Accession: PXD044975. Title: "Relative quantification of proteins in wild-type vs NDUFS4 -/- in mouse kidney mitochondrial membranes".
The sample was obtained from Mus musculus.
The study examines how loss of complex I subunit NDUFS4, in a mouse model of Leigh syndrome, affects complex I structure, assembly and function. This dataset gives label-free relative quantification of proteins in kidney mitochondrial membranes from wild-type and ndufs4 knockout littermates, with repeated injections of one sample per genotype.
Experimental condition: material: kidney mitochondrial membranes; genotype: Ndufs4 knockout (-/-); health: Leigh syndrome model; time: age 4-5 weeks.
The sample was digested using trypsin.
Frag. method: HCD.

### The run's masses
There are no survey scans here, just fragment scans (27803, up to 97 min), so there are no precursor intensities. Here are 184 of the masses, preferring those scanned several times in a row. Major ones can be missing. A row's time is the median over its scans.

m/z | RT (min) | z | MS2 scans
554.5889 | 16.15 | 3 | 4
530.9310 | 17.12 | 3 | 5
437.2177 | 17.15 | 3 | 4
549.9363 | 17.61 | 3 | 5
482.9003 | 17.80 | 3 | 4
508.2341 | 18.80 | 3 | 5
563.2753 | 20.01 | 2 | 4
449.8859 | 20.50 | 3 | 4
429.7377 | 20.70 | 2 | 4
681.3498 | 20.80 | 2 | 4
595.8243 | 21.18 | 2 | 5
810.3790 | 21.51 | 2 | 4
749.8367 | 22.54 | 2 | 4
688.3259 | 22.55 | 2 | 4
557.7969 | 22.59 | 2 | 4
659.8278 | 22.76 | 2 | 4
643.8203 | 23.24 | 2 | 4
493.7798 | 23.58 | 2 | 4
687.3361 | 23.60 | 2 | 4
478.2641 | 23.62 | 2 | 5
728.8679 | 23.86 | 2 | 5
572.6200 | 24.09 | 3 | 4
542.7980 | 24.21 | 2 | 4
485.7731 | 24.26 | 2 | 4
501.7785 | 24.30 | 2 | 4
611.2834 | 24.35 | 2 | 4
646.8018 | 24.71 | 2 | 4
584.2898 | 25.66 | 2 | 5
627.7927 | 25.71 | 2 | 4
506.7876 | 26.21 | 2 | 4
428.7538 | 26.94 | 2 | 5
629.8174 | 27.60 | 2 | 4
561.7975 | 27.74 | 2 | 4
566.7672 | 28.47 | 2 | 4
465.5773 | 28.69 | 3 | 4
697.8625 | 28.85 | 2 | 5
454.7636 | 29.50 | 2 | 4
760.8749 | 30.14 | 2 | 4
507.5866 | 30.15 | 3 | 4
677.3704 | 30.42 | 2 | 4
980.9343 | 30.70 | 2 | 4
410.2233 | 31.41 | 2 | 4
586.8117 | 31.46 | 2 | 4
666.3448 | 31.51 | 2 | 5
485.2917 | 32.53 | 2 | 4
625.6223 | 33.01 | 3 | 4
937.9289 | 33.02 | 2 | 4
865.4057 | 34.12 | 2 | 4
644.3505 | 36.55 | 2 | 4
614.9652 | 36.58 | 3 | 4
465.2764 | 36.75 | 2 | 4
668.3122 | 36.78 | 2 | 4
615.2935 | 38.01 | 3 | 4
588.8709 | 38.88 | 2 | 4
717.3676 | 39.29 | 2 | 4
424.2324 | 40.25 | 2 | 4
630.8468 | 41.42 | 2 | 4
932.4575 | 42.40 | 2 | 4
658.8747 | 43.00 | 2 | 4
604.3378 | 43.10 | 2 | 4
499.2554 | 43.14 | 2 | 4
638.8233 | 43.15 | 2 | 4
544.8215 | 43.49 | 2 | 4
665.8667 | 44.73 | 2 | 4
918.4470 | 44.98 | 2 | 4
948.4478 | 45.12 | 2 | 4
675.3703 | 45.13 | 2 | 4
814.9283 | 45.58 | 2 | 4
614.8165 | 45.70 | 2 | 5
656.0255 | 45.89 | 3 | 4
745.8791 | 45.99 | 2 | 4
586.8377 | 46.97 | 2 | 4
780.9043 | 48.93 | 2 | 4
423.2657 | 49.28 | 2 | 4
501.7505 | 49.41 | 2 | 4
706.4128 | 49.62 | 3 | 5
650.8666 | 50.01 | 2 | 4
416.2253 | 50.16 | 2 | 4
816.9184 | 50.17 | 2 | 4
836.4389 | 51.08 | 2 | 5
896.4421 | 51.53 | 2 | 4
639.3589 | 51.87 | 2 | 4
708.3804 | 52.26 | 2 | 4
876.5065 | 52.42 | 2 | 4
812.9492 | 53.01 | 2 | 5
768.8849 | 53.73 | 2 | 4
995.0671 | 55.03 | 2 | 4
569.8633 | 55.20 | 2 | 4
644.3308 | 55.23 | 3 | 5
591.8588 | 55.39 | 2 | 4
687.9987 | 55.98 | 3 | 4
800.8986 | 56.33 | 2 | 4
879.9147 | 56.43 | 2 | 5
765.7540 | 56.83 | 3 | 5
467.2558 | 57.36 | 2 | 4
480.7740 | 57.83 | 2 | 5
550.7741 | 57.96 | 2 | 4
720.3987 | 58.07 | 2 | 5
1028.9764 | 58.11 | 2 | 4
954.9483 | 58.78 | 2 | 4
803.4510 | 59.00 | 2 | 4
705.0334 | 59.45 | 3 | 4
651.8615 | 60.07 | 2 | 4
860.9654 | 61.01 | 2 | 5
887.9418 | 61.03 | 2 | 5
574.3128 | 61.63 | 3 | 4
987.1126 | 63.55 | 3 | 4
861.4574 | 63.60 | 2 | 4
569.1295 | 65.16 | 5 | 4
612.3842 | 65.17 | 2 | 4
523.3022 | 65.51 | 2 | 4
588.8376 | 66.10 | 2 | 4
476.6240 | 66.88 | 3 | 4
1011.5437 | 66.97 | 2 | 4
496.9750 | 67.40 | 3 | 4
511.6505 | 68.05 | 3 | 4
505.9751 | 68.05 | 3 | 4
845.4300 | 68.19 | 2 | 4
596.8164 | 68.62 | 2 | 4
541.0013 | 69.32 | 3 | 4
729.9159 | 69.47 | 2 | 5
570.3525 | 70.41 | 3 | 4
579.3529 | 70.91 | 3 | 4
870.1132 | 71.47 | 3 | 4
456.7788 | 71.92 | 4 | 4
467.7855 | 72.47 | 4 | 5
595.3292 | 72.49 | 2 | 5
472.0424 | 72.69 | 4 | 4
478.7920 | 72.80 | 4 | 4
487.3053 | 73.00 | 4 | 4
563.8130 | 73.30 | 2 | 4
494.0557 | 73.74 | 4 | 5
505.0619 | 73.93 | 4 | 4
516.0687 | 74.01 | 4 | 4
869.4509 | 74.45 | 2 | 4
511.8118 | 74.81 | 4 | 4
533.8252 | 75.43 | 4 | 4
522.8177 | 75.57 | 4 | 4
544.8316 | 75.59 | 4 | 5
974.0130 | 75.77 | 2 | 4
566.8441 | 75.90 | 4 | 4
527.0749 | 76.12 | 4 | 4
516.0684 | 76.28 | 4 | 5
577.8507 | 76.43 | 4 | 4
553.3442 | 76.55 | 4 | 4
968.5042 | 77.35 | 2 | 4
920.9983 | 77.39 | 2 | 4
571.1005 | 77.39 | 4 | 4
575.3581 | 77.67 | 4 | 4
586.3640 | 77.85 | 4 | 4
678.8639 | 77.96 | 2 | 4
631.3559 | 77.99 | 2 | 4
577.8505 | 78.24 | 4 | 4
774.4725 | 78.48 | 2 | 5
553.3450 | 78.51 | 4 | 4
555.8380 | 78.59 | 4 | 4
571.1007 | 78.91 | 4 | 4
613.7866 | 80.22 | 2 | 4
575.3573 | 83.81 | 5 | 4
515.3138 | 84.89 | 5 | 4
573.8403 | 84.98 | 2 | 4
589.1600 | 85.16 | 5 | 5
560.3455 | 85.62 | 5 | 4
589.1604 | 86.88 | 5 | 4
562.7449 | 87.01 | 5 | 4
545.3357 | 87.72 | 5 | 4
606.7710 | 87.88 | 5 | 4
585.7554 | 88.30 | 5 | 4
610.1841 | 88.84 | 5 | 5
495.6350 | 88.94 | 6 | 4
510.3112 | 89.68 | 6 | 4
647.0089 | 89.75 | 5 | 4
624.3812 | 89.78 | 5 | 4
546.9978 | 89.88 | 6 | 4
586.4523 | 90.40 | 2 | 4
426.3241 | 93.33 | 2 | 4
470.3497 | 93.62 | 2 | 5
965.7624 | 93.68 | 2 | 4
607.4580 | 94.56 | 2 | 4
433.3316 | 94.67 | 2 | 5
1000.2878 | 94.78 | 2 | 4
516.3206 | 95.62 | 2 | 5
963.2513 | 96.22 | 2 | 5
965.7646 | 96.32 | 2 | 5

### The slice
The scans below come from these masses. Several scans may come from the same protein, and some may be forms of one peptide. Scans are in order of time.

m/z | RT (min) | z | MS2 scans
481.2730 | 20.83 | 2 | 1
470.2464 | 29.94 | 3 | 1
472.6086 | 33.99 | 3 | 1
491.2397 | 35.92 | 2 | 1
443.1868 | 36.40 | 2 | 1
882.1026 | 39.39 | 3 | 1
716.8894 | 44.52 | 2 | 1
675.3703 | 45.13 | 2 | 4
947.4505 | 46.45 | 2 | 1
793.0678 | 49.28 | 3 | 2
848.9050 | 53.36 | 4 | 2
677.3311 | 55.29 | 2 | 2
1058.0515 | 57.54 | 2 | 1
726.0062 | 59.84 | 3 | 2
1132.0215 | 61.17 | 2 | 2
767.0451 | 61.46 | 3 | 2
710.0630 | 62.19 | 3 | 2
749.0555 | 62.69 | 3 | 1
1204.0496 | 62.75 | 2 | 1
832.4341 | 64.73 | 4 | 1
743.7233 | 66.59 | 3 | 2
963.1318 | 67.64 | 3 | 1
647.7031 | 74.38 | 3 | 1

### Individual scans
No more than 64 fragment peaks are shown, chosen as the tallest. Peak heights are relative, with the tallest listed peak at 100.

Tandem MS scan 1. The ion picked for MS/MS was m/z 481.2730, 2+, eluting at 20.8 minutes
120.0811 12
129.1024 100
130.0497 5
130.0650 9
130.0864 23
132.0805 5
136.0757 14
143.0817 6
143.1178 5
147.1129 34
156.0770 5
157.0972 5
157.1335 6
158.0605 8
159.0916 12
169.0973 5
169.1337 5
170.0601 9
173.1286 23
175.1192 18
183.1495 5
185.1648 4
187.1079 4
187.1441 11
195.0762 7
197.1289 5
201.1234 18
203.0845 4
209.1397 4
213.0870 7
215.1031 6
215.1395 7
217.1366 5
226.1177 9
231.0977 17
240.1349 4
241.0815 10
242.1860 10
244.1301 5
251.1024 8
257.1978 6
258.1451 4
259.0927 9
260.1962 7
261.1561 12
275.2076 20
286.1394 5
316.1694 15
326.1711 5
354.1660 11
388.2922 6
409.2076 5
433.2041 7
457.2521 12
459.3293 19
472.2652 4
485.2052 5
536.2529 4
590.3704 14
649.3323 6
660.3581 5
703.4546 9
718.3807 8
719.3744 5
Ions assigned:
- y1, 147.1129
- y2, 275.2076
- y3, 388.2922
- y4, 459.3293
- y5, 590.3704
- y6, 703.4546
- b2, 259.0927
- y1-H2O, 129.1024
- y1-NH3, 130.0864
- y2-H2O, 257.1978
- b2-H2O, 241.0815
- b3-H2O, 354.1660
- b4-H2O, 485.2052
- a2, 231.0977
- precursor-H2O++, 472.2652
- internal LMA, 316.1694
ID: EELMALKK - very high
From: Keratin, type I cytoskeletal 9 (KRT9, P35527, Homo sapiens) (or a close relative), a common contaminant

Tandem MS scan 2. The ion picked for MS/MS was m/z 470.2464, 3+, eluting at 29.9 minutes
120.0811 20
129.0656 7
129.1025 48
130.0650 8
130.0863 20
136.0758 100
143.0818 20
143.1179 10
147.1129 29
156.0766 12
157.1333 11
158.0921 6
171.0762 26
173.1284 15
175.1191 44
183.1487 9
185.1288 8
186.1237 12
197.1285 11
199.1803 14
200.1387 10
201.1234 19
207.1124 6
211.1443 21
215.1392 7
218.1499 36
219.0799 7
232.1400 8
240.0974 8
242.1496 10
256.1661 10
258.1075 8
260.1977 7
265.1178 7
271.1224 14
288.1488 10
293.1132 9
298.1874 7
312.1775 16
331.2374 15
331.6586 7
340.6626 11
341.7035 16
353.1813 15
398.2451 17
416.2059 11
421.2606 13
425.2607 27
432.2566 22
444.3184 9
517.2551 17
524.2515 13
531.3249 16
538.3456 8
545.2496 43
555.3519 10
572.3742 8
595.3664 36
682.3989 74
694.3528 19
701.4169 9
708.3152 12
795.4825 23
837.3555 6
Ions assigned:
- y1, 147.1129
- y2, 218.1499
- y3, 331.2374
- y4, 444.3184
- y5, 572.3742
- y6, 701.4169
- b2, 288.1488
- b3, 416.2059
- b4, 545.2496
- b5, 708.3152
- b6, 837.3555
- y1-H2O, 129.1025
- y1-NH3, 130.0863
- y2-H2O, 200.1387
- y2-NH3, 201.1234
- y5-NH3, 555.3519
- b2-NH3, 271.1224
- a4, 517.2551
- Y immonium, 136.0758
ID: MRQEYEQLIAK - very high
From: Keratin, type I cytoskeletal 9 (KRT9, P35527, Homo sapiens) (or a close relative), a common contaminant

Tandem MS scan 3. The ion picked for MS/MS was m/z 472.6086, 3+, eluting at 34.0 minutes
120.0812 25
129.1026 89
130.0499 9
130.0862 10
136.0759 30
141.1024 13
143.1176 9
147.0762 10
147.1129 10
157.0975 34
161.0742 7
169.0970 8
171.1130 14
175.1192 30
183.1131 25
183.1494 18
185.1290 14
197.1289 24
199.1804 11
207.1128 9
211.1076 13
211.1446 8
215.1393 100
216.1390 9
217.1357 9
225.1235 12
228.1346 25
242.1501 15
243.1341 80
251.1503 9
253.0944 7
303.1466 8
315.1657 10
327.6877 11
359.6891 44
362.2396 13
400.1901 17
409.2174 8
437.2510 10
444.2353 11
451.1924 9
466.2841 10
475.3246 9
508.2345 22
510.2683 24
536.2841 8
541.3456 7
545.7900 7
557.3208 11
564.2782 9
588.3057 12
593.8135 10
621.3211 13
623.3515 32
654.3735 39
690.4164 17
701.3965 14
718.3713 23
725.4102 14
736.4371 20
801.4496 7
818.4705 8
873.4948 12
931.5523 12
Ions assigned:
- y1, 147.1129
- y3, 362.2396
- y4, 475.3246
- y6, 690.4164
- y7, 818.4705
- y8, 931.5523
- y8++, 466.2841
- b2, 243.1341
- y1-H2O, 129.1026
- y1-NH3, 130.0862
- y7-NH3, 801.4496
- b2-H2O, 225.1235
- a2, 215.1393
ID: LEIELQSQLSKK - very high
From: Keratin, type I cytoskeletal 9 (KRT9, P35527, Homo sapiens) (or a close relative), a common contaminant

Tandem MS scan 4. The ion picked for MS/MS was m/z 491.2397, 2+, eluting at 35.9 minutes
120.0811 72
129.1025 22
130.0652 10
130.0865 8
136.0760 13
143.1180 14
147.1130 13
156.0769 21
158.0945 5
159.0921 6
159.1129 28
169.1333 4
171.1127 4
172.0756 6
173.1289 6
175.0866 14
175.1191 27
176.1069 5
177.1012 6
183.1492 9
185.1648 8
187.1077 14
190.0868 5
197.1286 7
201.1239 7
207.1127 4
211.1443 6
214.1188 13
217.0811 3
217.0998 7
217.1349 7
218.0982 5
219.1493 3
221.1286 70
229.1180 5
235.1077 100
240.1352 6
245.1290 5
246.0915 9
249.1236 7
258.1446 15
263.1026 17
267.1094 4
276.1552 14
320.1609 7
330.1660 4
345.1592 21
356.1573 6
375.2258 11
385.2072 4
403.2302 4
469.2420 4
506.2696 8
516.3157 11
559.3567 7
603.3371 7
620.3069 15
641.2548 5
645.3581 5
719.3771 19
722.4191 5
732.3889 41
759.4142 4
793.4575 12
Ions assigned:
- y1, 147.1130
- y2, 276.1552
- y3, 375.2258
- y4, 506.2696
- y5, 620.3069
- y6, 719.3771
- b2, 263.1026
- y1-H2O, 129.1025
- y1-NH3, 130.0865
- y2-H2O, 258.1446
- a2, 235.1077
- internal VNM, 345.1592
- F immonium, 120.0811
ID: DFVNMVEK - very high
From: 60 kDa heat shock protein, mitochondrial (Hspd1, P63038)

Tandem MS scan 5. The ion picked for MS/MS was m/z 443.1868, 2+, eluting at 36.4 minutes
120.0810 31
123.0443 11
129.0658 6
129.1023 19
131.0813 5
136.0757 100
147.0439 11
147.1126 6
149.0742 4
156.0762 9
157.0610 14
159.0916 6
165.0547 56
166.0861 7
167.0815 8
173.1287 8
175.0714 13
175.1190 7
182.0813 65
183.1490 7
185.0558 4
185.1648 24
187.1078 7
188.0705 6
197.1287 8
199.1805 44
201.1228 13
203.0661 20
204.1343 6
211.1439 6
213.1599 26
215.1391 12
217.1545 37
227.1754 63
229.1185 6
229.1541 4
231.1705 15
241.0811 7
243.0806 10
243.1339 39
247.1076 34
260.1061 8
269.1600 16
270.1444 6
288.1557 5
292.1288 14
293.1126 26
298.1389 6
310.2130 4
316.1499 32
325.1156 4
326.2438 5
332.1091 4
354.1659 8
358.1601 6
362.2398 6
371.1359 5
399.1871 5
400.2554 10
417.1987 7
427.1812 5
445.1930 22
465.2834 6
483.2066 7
Ions assigned:
- y1, 182.0813
- b2, 203.0661
- b3, 316.1499
- b4, 445.1930
- y2-H2O, 292.1288
- y2-NH3, 293.1126
- b2-H2O, 185.0558
- b3-H2O, 298.1389
- b4-H2O, 427.1812
- a2, 175.0714
- a3, 288.1557
- a4, 417.1987
- internal DLE, 358.1601
- Y immonium, 136.0757
ID: SDLEMQY - high
From: Keratin, type I cytoskeletal 9 (KRT9, P35527, Homo sapiens) (or a close relative), a common contaminant

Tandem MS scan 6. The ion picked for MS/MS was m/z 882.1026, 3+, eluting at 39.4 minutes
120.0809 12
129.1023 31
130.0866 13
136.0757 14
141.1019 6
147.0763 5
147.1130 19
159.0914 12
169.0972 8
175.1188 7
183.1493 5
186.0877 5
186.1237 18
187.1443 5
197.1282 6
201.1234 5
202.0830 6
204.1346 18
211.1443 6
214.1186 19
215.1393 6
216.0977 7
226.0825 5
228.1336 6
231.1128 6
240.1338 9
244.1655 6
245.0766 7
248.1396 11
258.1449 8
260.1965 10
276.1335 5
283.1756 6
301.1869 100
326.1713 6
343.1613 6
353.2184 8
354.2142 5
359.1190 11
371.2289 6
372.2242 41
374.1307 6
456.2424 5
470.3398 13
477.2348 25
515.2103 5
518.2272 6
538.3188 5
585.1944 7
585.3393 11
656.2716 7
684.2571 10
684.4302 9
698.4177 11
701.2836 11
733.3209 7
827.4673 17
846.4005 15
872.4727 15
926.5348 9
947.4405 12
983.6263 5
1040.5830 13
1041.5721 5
Ions assigned:
- y1, 147.1130
- y2, 204.1346
- y3, 301.1869
- y4, 372.2242
- y6, 585.3393
- y7, 698.4177
- y8, 827.4673
- y9, 926.5348
- y10, 1040.5830
- b2, 258.1449
- b4, 518.2272
- b6, 733.3209
- b7, 846.4005
- b8, 947.4405
- y1-H2O, 129.1023
- y1-NH3, 130.0866
- y2-H2O, 186.1237
- y3-H2O, 283.1756
- y4-H2O, 354.2142
- b2-H2O, 240.1338
- internal AP-CO, 141.1019
- internal AP, 169.0972
- internal GQ, 186.0877
- internal LT-CO, 187.1443
- internal LT-H2O, 197.1282
- internal NS, 202.0830
- internal VN, 214.1186
- internal LT, 215.1393
- internal SQ, 216.0977
- internal IN, 228.1336
- internal NVE, 343.1613
- internal NSGD, 374.1307
- internal NVEI, 456.2424
ID: KEEMSQLTGQNSGDVNVEINVAPGK - very high
From: Keratin, type I cytoskeletal 9 (KRT9, P35527, Homo sapiens) (or a close relative), a common contaminant

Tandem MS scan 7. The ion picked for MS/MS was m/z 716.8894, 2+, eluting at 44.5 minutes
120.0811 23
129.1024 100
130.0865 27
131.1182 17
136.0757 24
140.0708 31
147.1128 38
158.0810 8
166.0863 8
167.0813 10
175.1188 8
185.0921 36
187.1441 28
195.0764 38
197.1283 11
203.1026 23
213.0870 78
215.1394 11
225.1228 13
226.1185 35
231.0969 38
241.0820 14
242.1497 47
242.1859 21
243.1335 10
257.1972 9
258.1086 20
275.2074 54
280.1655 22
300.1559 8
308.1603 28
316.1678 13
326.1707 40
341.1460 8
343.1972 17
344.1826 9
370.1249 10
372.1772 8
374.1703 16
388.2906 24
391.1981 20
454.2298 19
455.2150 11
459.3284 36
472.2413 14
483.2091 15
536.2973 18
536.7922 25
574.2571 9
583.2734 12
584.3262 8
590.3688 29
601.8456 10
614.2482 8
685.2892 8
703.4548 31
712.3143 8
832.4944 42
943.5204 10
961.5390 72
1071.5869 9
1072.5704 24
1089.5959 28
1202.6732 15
Relative to scan 1, the neutral mass is about 471.23 Da heavier. The peaks in common include that scan's y1, y2, y3, y4, y5 and y6.
Ions assigned:
- y1, 147.1128
- y2, 275.2074
- y3, 388.2906
- y4, 459.3284
- y5, 590.3688
- y6, 703.4548
- y7, 832.4944
- y8, 961.5390
- y9, 1089.5959
- y10, 1202.6732
- y10++, 601.8456
- b2, 231.0969
- b3, 344.1826
- b4, 472.2413
- y1-H2O, 129.1024
- y1-NH3, 130.0865
- y2-H2O, 257.1972
- y8-H2O, 943.5204
- y9-H2O, 1071.5869
- y9-NH3, 1072.5704
- y9-H2O++, 536.2973
- y9-NH3++, 536.7922
- b2-H2O, 213.0870
- b3-H2O, 326.1707
- b4-H2O, 454.2298
- b4-NH3, 455.2150
- b5-H2O, 583.2734
- b6-H2O, 712.3143
- a2, 203.1026
- internal TL-CO, 187.1441
- internal TL-H2O, 197.1283
- internal TL, 215.1394
- internal EL-H2O, 225.1228
- internal LQ, 242.1497
- internal LK, 242.1859
- internal EL, 243.1335
- internal QE, 258.1086
- internal LMA, 316.1678
- internal TLQ, 343.1972
- internal EEL, 372.1772
ID: ETLQEELMALKK - very high
From: Keratin, type I cytoskeletal 9 (KRT9, P35527, Homo sapiens) (or a close relative), a common contaminant

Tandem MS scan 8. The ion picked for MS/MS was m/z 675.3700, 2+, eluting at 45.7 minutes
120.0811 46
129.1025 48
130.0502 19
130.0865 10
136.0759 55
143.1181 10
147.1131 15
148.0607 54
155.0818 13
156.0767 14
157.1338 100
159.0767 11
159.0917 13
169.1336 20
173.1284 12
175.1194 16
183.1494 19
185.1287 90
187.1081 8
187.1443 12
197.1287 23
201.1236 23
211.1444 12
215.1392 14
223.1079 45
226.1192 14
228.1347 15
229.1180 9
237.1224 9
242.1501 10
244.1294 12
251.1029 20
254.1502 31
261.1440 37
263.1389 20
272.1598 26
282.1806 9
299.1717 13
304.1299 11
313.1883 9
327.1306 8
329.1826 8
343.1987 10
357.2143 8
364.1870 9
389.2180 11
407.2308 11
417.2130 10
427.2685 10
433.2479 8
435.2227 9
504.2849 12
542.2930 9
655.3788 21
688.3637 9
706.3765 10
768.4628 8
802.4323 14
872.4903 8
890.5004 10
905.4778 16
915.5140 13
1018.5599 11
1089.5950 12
Ions assigned:
- y1, 148.0607
- y2, 261.1440
- y7, 802.4323
- y8, 915.5140
- b2, 185.1287
- b3, 272.1598
- b4, 435.2227
- b8, 890.5004
- b9, 1018.5599
- b10, 1089.5950
- y1-H2O, 130.0502
- b3-H2O, 254.1502
- b4-H2O, 417.2130
- b8-H2O, 872.4903
- a2, 157.1338
- a4, 407.2308
- internal AS, 159.0767
- internal LD-CO, 201.1236
- internal SY-CO, 223.1079
- internal VQ, 228.1347
- internal LD, 229.1180
- internal DK, 244.1294
- internal SY, 251.1029
- internal VQA, 299.1717
- internal QAL, 313.1883
- internal DKV, 343.1987
- internal LDK, 357.2143
- internal SYL, 364.1870
- internal KVQA, 427.2685
- Y immonium, 136.0759
ID: LASYLDKVQALE - very high
From: Keratin, type I cytoskeletal 9 (KRT9, P35527, Homo sapiens) (or a close relative), a common contaminant

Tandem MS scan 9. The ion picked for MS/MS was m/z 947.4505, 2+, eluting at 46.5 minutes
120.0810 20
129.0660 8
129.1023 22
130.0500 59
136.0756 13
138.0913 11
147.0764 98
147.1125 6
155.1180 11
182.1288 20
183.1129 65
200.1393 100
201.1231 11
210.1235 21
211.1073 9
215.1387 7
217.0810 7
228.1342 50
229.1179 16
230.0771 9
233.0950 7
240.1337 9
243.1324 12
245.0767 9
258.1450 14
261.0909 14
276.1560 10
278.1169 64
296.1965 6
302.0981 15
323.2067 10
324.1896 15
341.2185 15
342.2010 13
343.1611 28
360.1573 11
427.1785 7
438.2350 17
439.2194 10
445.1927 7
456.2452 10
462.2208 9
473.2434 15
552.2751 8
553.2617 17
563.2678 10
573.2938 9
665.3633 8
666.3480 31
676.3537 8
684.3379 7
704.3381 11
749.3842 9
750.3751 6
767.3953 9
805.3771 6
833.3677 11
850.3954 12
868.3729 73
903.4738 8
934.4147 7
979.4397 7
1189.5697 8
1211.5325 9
Ions assigned:
- y1, 147.0764
- y2, 278.1169
- y7, 850.3954
- y8, 979.4397
- y10, 1211.5325
- b2, 228.1342
- b3, 341.2185
- b4, 456.2452
- y1-H2O, 129.0660
- y1-NH3, 130.0500
- y2-NH3, 261.0909
- y7-NH3, 833.3677
- b2-H2O, 210.1235
- b2-NH3, 211.1073
- b3-H2O, 323.2067
- b3-NH3, 324.1896
- b4-H2O, 438.2350
- b4-NH3, 439.2194
- b5-H2O, 552.2751
- b5-NH3, 553.2617
- b6-H2O, 665.3633
- b6-NH3, 666.3480
- b7-NH3, 767.3953
- a2, 200.1393
- internal LD-CO, 201.1231
- internal LT, 215.1387
- internal LD, 229.1179
- internal DN, 230.0771
- internal TM, 233.0950
- internal EK-H2O, 240.1337
- internal LE, 243.1324
- internal EK, 258.1450
- internal LDN, 343.1611
- internal SDLE, 445.1927
ID: QVLDNLTMEKSDLEMQ - very high
From: Keratin, type I cytoskeletal 9 (KRT9, P35527, Homo sapiens) (or a close relative), a common contaminant

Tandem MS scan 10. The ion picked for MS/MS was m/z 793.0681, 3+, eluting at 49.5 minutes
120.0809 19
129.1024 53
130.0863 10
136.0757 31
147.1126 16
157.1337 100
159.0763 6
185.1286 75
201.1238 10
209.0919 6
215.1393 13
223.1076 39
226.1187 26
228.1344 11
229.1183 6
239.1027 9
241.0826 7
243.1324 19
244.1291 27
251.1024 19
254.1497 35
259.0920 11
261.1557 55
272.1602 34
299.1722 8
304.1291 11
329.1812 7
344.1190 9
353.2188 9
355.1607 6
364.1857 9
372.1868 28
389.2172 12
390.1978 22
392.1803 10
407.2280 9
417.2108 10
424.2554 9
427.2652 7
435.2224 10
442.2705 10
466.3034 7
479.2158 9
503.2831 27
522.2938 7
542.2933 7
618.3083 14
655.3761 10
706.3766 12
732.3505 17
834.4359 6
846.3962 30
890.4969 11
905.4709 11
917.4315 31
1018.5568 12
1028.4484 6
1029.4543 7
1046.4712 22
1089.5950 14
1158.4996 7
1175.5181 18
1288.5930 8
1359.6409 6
Against scan 8, the neutral mass is about 1027.46 Da heavier. The peaks in common include scan 8's b2, b3, b4, b8, b9 and b10. Shifted by that mass: that scan's y1 to 1175.5181 (y10 here), y2 to 1288.5930 (y11 here).
Ions assigned:
- y1, 147.1126
- y2, 261.1557
- y3, 390.1978
- y4, 503.2831
- y5, 618.3083
- y6, 732.3505
- y7, 846.3962
- y8, 917.4315
- y9, 1046.4712
- y10, 1175.5181
- y11, 1288.5930
- y12, 1359.6409
- b2, 185.1286
- b3, 272.1602
- b4, 435.2224
- b8, 890.4969
- b9, 1018.5568
- b10, 1089.5950
- y1-H2O, 129.1024
- y1-NH3, 130.0863
- y2-NH3, 244.1291
- y3-H2O, 372.1868
- y9-NH3, 1029.4543
- y10-NH3, 1158.4996
- b3-H2O, 254.1497
- b4-H2O, 417.2108
- a2, 157.1337
- a4, 407.2280
- internal AS, 159.0763
- internal LD-CO, 201.1238
- internal LE-CO, 215.1393
- internal SY-CO, 223.1076
- internal VQ, 228.1344
- internal LD, 229.1183
- internal EE-H2O, 241.0826
- internal LE, 243.1324
- internal SY, 251.1024
- internal EE, 259.0920
- internal VQA, 299.1722
- internal NND, 344.1190
- internal SYL, 364.1857
- internal YLD, 392.1803
- internal KVQA, 427.2652
- internal SYLD, 479.2158
- Y immonium, 136.0757
ID: LASYLDKVQALEEANNDLENK - very high
From: Keratin, type I cytoskeletal 9 (KRT9, P35527, Homo sapiens) (or a close relative), a common contaminant

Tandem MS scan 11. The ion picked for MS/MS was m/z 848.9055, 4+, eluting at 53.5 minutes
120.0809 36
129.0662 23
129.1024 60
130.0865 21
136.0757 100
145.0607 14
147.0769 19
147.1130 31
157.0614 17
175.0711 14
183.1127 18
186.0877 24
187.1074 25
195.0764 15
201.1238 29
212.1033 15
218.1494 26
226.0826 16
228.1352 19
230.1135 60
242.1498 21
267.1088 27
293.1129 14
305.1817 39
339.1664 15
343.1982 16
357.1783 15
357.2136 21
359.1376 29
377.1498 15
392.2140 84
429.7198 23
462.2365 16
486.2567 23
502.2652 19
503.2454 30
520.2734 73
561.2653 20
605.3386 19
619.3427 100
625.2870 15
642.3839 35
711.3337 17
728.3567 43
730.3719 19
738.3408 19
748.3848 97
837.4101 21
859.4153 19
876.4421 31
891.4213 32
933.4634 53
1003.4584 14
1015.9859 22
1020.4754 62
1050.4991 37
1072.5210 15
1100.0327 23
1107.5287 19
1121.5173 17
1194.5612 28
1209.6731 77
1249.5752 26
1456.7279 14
Ions assigned:
- y1, 147.1130
- y2, 218.1494
- y3, 305.1817
- y4, 392.2140
- y5, 520.2734
- y6, 619.3427
- y7, 748.3848
- y8, 876.4421
- y9, 933.4634
- y11, 1107.5287
- y12, 1194.5612
- y19++, 1015.9859
- y20++, 1072.5210
- b3, 357.2136
- b4, 486.2567
- b6, 728.3567
- b7, 891.4213
- b9, 1121.5173
- b9++, 561.2653
- b10, 1249.5752
- b10++, 625.2870
- b17++, 1050.4991
- b18++, 1100.0327
- y1-H2O, 129.1024
- y1-NH3, 130.0865
- y2-NH3, 201.1238
- y5-H2O, 502.2652
- y5-NH3, 503.2454
- y7-H2O, 730.3719
- y8-NH3, 859.4153
- y8-H2O++, 429.7198
- b6-NH3, 711.3337
- internal SG, 145.0607
- internal SS-CO, 147.0769
- internal SS-H2O, 157.0614
- internal SS, 175.0711
- internal GQ, 186.0877
- internal VS, 187.1074
- internal TQ-H2O, 212.1033
- internal VQ, 228.1352
- internal TQ, 230.1135
- internal QI, 242.1498
- internal EH, 267.1088
- internal YE, 293.1129
- internal IEN-H2O, 339.1664
- internal TQI, 343.1982
- internal IEN, 357.1783
- Y immonium, 136.0757
ID: KDIENQYETQITQIEHEVSSSGQEVQSSAK - very high
From: Keratin, type I cytoskeletal 9 (KRT9, P35527, Homo sapiens) (or a close relative), a common contaminant

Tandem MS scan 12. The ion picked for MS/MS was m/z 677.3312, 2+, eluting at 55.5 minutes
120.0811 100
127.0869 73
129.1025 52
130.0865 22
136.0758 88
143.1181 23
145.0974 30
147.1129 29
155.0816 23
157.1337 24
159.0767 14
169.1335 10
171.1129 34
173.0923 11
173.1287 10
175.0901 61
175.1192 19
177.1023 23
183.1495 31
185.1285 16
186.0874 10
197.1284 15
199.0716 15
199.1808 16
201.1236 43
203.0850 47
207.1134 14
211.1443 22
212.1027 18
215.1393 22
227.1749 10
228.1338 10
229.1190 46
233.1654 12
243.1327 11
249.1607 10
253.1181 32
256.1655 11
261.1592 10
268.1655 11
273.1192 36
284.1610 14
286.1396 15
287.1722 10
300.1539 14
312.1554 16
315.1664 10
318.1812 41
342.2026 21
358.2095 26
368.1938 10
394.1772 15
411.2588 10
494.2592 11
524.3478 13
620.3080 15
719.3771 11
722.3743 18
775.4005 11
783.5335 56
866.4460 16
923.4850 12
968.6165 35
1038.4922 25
Relative to scan 4, this peptide measures about 372.18 Da heavier. Shared peaks include scan 4's y1, y5 and y6.
Ions assigned:
- y1, 147.1129
- y5, 620.3080
- y6, 719.3771
- y7, 866.4460
- y9, 1038.4922
- b2, 203.0850
- y1-H2O, 129.1025
- y1-NH3, 130.0865
- a2, 175.0901
- internal LGD, 286.1396
- F immonium, 120.0811
ID: AMLGDFVNMVEK - high
From: 60 kDa heat shock protein, mitochondrial (Hspd1, P63038)

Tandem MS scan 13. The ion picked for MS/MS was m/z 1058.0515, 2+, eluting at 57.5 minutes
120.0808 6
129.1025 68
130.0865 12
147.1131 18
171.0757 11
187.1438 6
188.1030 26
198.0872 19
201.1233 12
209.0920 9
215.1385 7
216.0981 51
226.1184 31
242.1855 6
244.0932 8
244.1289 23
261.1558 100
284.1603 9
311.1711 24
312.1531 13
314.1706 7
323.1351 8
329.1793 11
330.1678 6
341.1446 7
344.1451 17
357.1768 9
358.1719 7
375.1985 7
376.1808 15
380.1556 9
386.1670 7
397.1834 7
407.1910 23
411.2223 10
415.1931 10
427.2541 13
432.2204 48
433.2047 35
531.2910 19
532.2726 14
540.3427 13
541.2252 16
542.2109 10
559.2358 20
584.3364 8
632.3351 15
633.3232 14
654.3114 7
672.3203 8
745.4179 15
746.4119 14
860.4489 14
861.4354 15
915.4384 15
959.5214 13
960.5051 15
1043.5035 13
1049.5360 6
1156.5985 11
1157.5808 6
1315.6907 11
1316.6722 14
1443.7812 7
Ions assigned:
- y1, 147.1131
- y2, 261.1558
- y3, 375.1985
- y4, 432.2204
- y5, 531.2910
- y6, 632.3351
- y7, 745.4179
- y8, 860.4489
- y9, 959.5214
- y12, 1315.6907
- y13, 1443.7812
- b2, 216.0981
- b3, 329.1793
- b5, 559.2358
- b6, 672.3203
- b8, 915.4384
- b9, 1043.5035
- b10, 1156.5985
- y1-H2O, 129.1025
- y1-NH3, 130.0865
- y2-NH3, 244.1289
- y3-NH3, 358.1719
- y4-NH3, 415.1931
- b2-H2O, 198.0872
- b3-H2O, 311.1711
- b3-NH3, 312.1531
- b5-H2O, 541.2252
- b5-NH3, 542.2109
- b6-H2O, 654.3114
- a2, 188.1030
- precursor-NH3++, 1049.5360
- internal TI-CO, 187.1438
- internal TV, 201.1233
- internal TI, 215.1385
- internal LK, 242.1855
- internal DQ, 244.0932
- internal TID, 330.1678
- internal IDD, 344.1451
- internal DQI, 357.1768
ID: NTIDDLKDQIVDLTVGNNK - very high
From: Keratin, type I cytoskeletal 9 (KRT9, P35527, Homo sapiens) (or a close relative), a common contaminant

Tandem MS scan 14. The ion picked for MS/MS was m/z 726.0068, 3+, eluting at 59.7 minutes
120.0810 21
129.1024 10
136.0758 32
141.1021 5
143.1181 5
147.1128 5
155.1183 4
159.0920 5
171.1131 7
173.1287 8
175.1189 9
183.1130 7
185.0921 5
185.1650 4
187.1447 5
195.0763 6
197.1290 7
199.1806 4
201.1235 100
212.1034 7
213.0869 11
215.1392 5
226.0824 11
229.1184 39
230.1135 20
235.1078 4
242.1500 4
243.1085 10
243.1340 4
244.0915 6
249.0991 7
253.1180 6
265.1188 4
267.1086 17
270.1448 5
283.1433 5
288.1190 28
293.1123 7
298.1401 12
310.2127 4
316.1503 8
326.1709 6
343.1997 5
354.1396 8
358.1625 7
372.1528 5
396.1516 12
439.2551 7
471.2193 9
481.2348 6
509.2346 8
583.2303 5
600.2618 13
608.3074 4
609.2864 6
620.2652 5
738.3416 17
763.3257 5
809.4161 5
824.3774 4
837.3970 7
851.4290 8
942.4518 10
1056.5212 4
Ions assigned:
- y4, 471.2193
- y8, 942.4518
- b2, 229.1184
- b3, 358.1625
- b5, 600.2618
- b6, 763.3257
- y3-H2O, 316.1503
- y7-NH3, 824.3774
- b5-NH3, 583.2303
- a2, 201.1235
- internal TQI, 343.1997
- internal ENQ-H2O, 354.1396
- internal ENQ, 372.1528
- internal EHE, 396.1516
- internal IEHE, 509.2346
- Y immonium, 136.0758
ID: DIENQYETQITQIEHEVS - high
From: Keratin, type I cytoskeletal 9 (KRT9, P35527, Homo sapiens) (or a close relative), a common contaminant

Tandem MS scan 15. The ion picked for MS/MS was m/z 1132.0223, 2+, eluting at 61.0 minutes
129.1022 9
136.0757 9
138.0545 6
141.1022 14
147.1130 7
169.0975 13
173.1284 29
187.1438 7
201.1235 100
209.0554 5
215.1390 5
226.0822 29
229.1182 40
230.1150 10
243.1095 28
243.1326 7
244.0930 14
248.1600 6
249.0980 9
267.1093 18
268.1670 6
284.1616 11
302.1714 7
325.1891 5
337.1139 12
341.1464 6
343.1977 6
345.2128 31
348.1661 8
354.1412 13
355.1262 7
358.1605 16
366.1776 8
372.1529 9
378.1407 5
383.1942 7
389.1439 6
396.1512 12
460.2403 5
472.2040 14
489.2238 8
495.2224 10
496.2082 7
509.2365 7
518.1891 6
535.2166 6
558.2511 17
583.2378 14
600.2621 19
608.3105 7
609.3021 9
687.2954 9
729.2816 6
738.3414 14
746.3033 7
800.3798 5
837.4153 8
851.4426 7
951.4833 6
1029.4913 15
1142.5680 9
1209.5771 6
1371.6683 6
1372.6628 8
Compared with scan 14, the neutral mass is about 87.03 Da heavier. Shared peaks include that scan's b2, b3 and b5. Shifted by that mass: that scan's y4 to 558.2511 (y5 here), y8 to 1029.4913 (y9 here).
Ions assigned:
- y5, 558.2511
- y6, 687.2954
- y7, 800.3798
- y9, 1029.4913
- y10, 1142.5680
- y12, 1371.6683
- b2, 229.1182
- b3, 358.1605
- b4, 472.2040
- b5, 600.2621
- b5-NH3, 583.2378
- b6-NH3, 746.3033
- a2, 201.1235
- internal TQI-H2O, 325.1891
- internal TQI, 343.1977
- internal HEV-H2O, 348.1661
- internal ENQ-H2O, 354.1412
- internal HEV, 366.1776
- internal ENQ, 372.1529
- internal EHE-H2O, 378.1407
- internal EHE, 396.1512
- internal EHEV, 495.2224
- internal IEHE, 509.2365
- internal ENQY, 535.2166
- Y immonium, 136.0757
- y12 isotope, 1372.6628
ID: DIENQYETQITQIEHEVSS - very high
From: Keratin, type I cytoskeletal 9 (KRT9, P35527, Homo sapiens) (or a close relative), a common contaminant

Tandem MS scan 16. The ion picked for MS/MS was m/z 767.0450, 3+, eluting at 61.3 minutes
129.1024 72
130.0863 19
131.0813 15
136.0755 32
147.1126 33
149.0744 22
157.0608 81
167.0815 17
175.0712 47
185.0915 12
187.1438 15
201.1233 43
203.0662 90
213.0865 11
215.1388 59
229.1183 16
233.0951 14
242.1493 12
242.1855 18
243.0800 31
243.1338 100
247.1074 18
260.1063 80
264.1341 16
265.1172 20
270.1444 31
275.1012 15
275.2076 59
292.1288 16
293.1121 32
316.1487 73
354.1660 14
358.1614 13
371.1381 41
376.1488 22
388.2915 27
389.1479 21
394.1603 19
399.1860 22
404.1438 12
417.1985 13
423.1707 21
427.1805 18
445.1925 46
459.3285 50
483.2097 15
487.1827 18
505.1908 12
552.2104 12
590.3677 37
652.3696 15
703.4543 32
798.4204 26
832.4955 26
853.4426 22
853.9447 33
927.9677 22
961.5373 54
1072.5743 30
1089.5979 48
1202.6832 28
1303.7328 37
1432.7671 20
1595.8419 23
Against scan 7, this peptide measures about 866.35 Da heavier. Recurring here: scan 7's y3, y4, y5, y6, y7, y8, y9 and y10.
Ions assigned:
- y1, 147.1126
- y2, 275.2076
- y3, 388.2915
- y4, 459.3285
- y5, 590.3677
- y6, 703.4543
- y7, 832.4955
- y8, 961.5373
- y9, 1089.5979
- y10, 1202.6832
- y11, 1303.7328
- y11++, 652.3696
- y12, 1432.7671
- y13, 1595.8419
- y13++, 798.4204
- y15++, 927.9677
- b2, 203.0662
- b3, 316.1487
- b4, 445.1925
- y1-H2O, 129.1024
- y1-NH3, 130.0863
- y9-NH3, 1072.5743
- y14-H2O++, 853.4426
- y14-NH3++, 853.9447
- b4-H2O, 427.1805
- a2, 175.0712
- a4, 417.1985
- internal TL-CO, 187.1438
- internal DL-CO, 201.1233
- internal TL, 215.1388
- internal DL, 229.1183
- internal LQ, 242.1493
- internal LK, 242.1855
- internal LE, 243.1338
- internal MQ, 260.1063
- internal QY-CO, 264.1341
- internal YE-CO, 265.1172
- internal YE-H2O, 275.1012
- internal QY, 292.1288
- internal YE, 293.1121
- internal DLE, 358.1614
- internal EMQ-H2O, 371.1381
- internal YET-H2O, 376.1488
- internal EMQ, 389.1479
- internal YET, 394.1603
- internal MQY, 423.1707
- internal EMQY, 552.2104
- Y immonium, 136.0755
ID: SDLEMQYETLQEELMALKK - very high
From: Keratin, type I cytoskeletal 9 (KRT9, P35527, Homo sapiens) (or a close relative), a common contaminant

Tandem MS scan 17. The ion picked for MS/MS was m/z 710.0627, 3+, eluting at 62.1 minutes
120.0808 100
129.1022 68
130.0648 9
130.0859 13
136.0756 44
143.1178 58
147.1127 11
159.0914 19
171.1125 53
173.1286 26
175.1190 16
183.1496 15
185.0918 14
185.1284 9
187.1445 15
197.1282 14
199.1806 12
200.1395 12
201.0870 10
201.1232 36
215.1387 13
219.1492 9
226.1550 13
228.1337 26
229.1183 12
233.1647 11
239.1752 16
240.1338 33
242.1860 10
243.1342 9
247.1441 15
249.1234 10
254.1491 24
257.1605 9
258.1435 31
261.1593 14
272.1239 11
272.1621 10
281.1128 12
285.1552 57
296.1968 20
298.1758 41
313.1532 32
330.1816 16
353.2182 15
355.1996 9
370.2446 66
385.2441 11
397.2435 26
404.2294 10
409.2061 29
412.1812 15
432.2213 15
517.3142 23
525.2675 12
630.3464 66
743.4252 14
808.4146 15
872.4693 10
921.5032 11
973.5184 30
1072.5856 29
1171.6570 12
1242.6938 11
Ions assigned:
- y1, 147.1127
- y5, 630.3464
- y6, 743.4252
- y7, 872.4693
- y8, 973.5184
- y9, 1072.5856
- y10, 1171.6570
- y11, 1242.6938
- b2, 171.1125
- b3, 258.1435
- y1-H2O, 129.1022
- y1-NH3, 130.0859
- b3-H2O, 240.1338
- b4-H2O, 353.2182
- a2, 143.1178
- internal ASL-H2O, 254.1491
- internal AEA, 272.1239
- internal ASL, 272.1621
- internal PKE, 355.1996
- internal ASLL, 385.2441
ID: VASLLTTAEAVVTEIPKEEK - very high
From: 60 kDa heat shock protein, mitochondrial (Hspd1, P63038)

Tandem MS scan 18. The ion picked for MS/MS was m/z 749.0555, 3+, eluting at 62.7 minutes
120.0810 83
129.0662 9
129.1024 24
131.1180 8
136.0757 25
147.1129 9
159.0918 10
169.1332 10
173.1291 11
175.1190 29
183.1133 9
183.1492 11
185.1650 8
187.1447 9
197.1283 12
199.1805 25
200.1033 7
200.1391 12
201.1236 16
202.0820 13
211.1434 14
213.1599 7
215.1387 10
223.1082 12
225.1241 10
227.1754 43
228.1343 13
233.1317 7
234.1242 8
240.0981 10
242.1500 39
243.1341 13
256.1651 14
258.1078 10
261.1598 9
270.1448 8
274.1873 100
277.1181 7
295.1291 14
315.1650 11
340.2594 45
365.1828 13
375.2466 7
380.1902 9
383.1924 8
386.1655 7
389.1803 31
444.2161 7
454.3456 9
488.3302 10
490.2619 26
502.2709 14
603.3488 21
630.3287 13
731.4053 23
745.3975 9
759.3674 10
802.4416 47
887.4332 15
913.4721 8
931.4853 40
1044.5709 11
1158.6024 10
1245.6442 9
Ions assigned:
- y1, 175.1190
- y2, 274.1873
- y4, 490.2619
- y5, 603.3488
- y6, 731.4053
- y7, 802.4416
- y8, 931.4853
- y9, 1044.5709
- y10, 1158.6024
- y11, 1245.6442
- b2, 242.1500
- b4, 502.2709
- b5, 630.3287
- b6, 759.3674
- b7, 887.4332
- y8-H2O, 913.4721
- b2-NH3, 225.1241
- internal IS-CO, 173.1291
- internal IS-H2O, 183.1133
- internal IT-CO, 187.1447
- internal IT-H2O, 197.1283
- internal AQ, 200.1033
- internal NL-CO, 200.1391
- internal IS, 201.1236
- internal SN, 202.0820
- internal IT, 215.1387
- internal NL, 228.1343
- internal QE-H2O, 240.0981
- internal LE, 243.1341
- internal QE, 258.1078
- internal ISN, 315.1650
- internal QEQ, 386.1655
ID: LQM[Oxidation]IQEQISNLEAQITDVR - very high
From: Keratin, type I cytoskeletal 9 (KRT9, P35527, Homo sapiens) (or a close relative), a common contaminant

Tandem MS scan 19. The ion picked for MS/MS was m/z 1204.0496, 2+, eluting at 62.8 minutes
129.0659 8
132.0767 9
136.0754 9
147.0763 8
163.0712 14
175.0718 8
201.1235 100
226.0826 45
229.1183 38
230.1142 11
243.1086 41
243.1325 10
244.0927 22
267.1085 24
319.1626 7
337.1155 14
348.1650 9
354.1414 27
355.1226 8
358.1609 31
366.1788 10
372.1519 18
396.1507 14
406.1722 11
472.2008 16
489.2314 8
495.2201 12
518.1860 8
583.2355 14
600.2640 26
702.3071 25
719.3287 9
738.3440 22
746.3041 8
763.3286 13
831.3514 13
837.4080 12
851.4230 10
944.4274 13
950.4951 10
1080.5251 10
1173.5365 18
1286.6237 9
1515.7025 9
Against scan 15, the neutral mass is about 144.05 Da heavier. Recurring here: scan 15's b2, b3, b4 and b5. Shifted by that mass: scan 15's y5 to 702.3071 (y7 here), y6 to 831.3514 (y8 here), y7 to 944.4274 (y9 here), y9 to 1173.5365 (y11 here), y10 to 1286.6237 (y12 here).
Ions assigned:
- y2, 163.0712
- y7, 702.3071
- y8, 831.3514
- y9, 944.4274
- y11, 1173.5365
- y12, 1286.6237
- b2, 229.1183
- b3, 358.1609
- b4, 472.2008
- b5, 600.2640
- b6, 763.3286
- b5-NH3, 583.2355
- b6-NH3, 746.3041
- a2, 201.1235
- internal SS-CO, 147.0763
- internal SS, 175.0718
- internal EN-H2O, 226.0826
- internal TQ, 230.1142
- internal NQ, 243.1086
- internal IE, 243.1325
- internal EN, 244.0927
- internal EH, 267.1085
- internal HEV-H2O, 348.1650
- internal ENQ-H2O, 354.1414
- internal HEV, 366.1788
- internal ENQ, 372.1519
- internal EHE, 396.1507
- internal NQY, 406.1722
- internal EHEV, 495.2201
- Y immonium, 136.0754
ID: DIENQYETQITQIEHEVSSSG - very high
From: Keratin, type I cytoskeletal 9 (KRT9, P35527, Homo sapiens) (or a close relative), a common contaminant

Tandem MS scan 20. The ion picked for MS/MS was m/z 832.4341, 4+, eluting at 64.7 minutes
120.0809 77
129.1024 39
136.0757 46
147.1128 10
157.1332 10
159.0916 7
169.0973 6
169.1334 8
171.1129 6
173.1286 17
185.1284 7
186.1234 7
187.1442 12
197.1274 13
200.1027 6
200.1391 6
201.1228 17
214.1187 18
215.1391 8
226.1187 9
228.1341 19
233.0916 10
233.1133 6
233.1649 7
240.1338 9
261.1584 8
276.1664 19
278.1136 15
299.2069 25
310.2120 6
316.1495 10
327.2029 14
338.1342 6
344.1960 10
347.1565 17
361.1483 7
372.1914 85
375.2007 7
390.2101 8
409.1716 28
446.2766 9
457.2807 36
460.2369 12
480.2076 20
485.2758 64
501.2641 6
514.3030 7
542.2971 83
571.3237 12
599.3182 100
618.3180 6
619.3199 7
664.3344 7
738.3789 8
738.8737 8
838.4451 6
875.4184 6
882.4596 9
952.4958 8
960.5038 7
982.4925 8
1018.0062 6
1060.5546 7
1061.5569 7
Ions assigned: nothing assigned
ID: no confident match

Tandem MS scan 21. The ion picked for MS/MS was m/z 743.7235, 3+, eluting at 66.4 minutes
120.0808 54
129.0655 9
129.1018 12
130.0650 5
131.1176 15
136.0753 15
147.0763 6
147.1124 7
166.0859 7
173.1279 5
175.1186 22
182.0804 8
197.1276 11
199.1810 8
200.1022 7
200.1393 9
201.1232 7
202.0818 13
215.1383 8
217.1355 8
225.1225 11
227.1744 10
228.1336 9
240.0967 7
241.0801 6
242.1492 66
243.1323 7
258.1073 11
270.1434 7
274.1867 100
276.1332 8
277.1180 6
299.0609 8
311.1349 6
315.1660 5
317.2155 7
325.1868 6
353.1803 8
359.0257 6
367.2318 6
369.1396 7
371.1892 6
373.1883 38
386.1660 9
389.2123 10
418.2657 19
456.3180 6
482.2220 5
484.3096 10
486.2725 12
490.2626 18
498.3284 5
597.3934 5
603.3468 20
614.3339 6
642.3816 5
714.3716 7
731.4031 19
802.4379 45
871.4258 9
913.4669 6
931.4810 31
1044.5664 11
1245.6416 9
Relative to scan 18, the neutral mass is about 16.00 Da lighter. The peaks in common include scan 18's y2, y4, y5, y6, y7, y8, y9 and y11. Shifted by that mass: that scan's b4 to 486.2725, b5 to 614.3339, b7 to 871.4258.
Ions assigned:
- y1, 175.1186
- y2, 274.1867
- y3, 389.2123
- y4, 490.2626
- y5, 603.3468
- y6, 731.4031
- y7, 802.4379
- y8, 931.4810
- y9, 1044.5664
- y11, 1245.6416
- b2, 242.1492
- b3, 373.1883
- b4, 486.2725
- b5, 614.3339
- b7, 871.4258
- y6-NH3, 714.3716
- y8-H2O, 913.4669
- b2-NH3, 225.1225
- internal IS-CO, 173.1279
- internal IT-H2O, 197.1276
- internal AQ, 200.1022
- internal NL-CO, 200.1393
- internal IS, 201.1232
- internal SN, 202.0818
- internal IT, 215.1383
- internal NL, 228.1336
- internal QE-H2O, 240.0967
- internal LE, 243.1323
- internal QE, 258.1073
- internal ISN, 315.1660
- internal IQE-H2O, 353.1803
- internal IQE, 371.1892
- internal QEQ, 386.1660
ID: LQMIQEQISNLEAQITDVR - very high
From: Keratin, type I cytoskeletal 9 (KRT9, P35527, Homo sapiens) (or a close relative), a common contaminant

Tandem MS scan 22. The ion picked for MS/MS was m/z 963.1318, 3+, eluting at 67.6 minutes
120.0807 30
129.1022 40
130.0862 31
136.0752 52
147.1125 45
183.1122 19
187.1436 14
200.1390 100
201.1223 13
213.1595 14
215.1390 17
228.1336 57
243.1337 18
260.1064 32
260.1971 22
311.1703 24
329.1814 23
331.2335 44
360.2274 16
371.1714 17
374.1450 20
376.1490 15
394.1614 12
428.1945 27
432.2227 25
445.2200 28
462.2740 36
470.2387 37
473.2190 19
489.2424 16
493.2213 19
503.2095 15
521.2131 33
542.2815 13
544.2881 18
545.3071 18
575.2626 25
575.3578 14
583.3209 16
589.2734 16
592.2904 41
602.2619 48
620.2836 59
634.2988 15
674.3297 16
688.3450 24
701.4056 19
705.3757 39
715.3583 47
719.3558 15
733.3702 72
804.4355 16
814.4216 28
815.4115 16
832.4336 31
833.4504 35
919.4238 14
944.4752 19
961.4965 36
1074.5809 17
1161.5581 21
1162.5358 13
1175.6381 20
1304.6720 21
Ions assigned:
- y1, 147.1125
- y2, 260.1971
- y3, 331.2335
- y4, 462.2740
- y5, 575.3578
- y7, 833.4504
- y8, 961.4965
- y9, 1074.5809
- y10, 1175.6381
- y11, 1304.6720
- b2, 228.1336
- b3, 329.1814
- b5, 589.2734
- b8, 919.4238
- b10, 1161.5581
- y1-H2O, 129.1022
- y1-NH3, 130.0862
- y8-NH3, 944.4752
- b3-H2O, 311.1703
- a2, 200.1390
- internal YET-H2O, 376.1490
- internal YET, 394.1614
- Y immonium, 136.0752
ID: NLTMEKSDLEMQYETLQEELMALK - very high
From: Keratin, type I cytoskeletal 9 (KRT9, P35527, Homo sapiens) (or a close relative), a common contaminant

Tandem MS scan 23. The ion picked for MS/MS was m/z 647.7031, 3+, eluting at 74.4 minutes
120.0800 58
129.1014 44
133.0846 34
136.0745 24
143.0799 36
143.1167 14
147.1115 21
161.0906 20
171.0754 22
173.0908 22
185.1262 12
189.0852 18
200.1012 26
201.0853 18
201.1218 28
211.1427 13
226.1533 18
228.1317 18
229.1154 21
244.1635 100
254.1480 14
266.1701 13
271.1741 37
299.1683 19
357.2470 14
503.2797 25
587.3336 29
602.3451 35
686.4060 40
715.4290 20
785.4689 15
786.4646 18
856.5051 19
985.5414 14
Ions assigned:
- y1, 147.1115
- y2, 244.1635
- y3, 357.2470
- y5, 587.3336
- y6, 686.4060
- y7, 785.4689
- y8, 856.5051
- y9, 985.5414
- b2, 143.0799
- b3, 200.1012
- b4, 299.1683
- y1-H2O, 129.1014
- y2-H2O, 226.1533
- a4, 271.1741
- internal AGV, 228.1317
ID: AAGVASLLTTAEAVVTEIPK - very high
From: 60 kDa heat shock protein, mitochondrial (Hspd1, P63038)

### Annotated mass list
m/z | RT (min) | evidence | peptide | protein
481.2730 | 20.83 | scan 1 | EELMALKK | KRT9 of Homo sapiens (or a close relative), a contaminant
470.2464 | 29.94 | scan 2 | MRQEYEQLIAK | KRT9 of Homo sapiens (or a close relative), a contaminant
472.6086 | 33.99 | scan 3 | LEIELQSQLSKK | KRT9 of Homo sapiens (or a close relative), a contaminant
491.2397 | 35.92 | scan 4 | DFVNMVEK | Hspd1
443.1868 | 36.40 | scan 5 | SDLEMQY | KRT9 of Homo sapiens (or a close relative), a contaminant
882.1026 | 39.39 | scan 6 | KEEMSQLTGQNSGDVNVEINVAPGK | KRT9 of Homo sapiens (or a close relative), a contaminant
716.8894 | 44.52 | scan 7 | ETLQEELMALKK | KRT9 of Homo sapiens (or a close relative), a contaminant
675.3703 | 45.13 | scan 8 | LASYLDKVQALE | KRT9 of Homo sapiens (or a close relative), a contaminant
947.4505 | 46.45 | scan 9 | QVLDNLTMEKSDLEMQ | KRT9 of Homo sapiens (or a close relative), a contaminant
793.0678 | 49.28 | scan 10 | LASYLDKVQALEEANNDLENK | KRT9 of Homo sapiens (or a close relative), a contaminant
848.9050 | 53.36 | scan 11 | KDIENQYETQITQIEHEVSSSGQEVQSSAK | KRT9 of Homo sapiens (or a close relative), a contaminant
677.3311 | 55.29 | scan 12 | AMLGDFVNMVEK | Hspd1
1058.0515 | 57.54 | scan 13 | NTIDDLKDQIVDLTVGNNK | KRT9 of Homo sapiens (or a close relative), a contaminant
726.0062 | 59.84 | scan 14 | DIENQYETQITQIEHEVS | KRT9 of Homo sapiens (or a close relative), a contaminant
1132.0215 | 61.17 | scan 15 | DIENQYETQITQIEHEVSS | KRT9 of Homo sapiens (or a close relative), a contaminant
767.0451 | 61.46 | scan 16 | SDLEMQYETLQEELMALKK | KRT9 of Homo sapiens (or a close relative), a contaminant
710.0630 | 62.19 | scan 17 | VASLLTTAEAVVTEIPKEEK | Hspd1
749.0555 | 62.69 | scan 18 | LQM[Oxidation]IQEQISNLEAQITDVR | KRT9 of Homo sapiens (or a close relative), a contaminant
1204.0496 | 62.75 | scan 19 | DIENQYETQITQIEHEVSSSG | KRT9 of Homo sapiens (or a close relative), a contaminant
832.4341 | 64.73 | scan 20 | unassigned | -
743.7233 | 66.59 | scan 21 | LQMIQEQISNLEAQITDVR | KRT9 of Homo sapiens (or a close relative), a contaminant
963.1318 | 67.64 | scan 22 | NLTMEKSDLEMQYETLQEELMALK | KRT9 of Homo sapiens (or a close relative), a contaminant
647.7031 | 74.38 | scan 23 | AAGVASLLTTAEAVVTEIPK | Hspd1

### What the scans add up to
- Scans 1, 2, 3, 5, 6, 7, 8, 9, 10, 11, 13, 14, 15, 16, 18, 19, 21 and 22: 17 peptides of Keratin, type I cytoskeletal 9 (KRT9, P35527, Homo sapiens), a common contaminant. These scans cover residues 164-184, 206-224, 262-290, 293-317, 326-336, 339-368, 380-391 and 409-427 of its 623 residues.
- Scans 4, 12, 17 and 23: 4 peptides of 60 kDa heat shock protein, mitochondrial (Hspd1, P63038). These scans cover residues 505-516 and 532-554 of its 573 residues.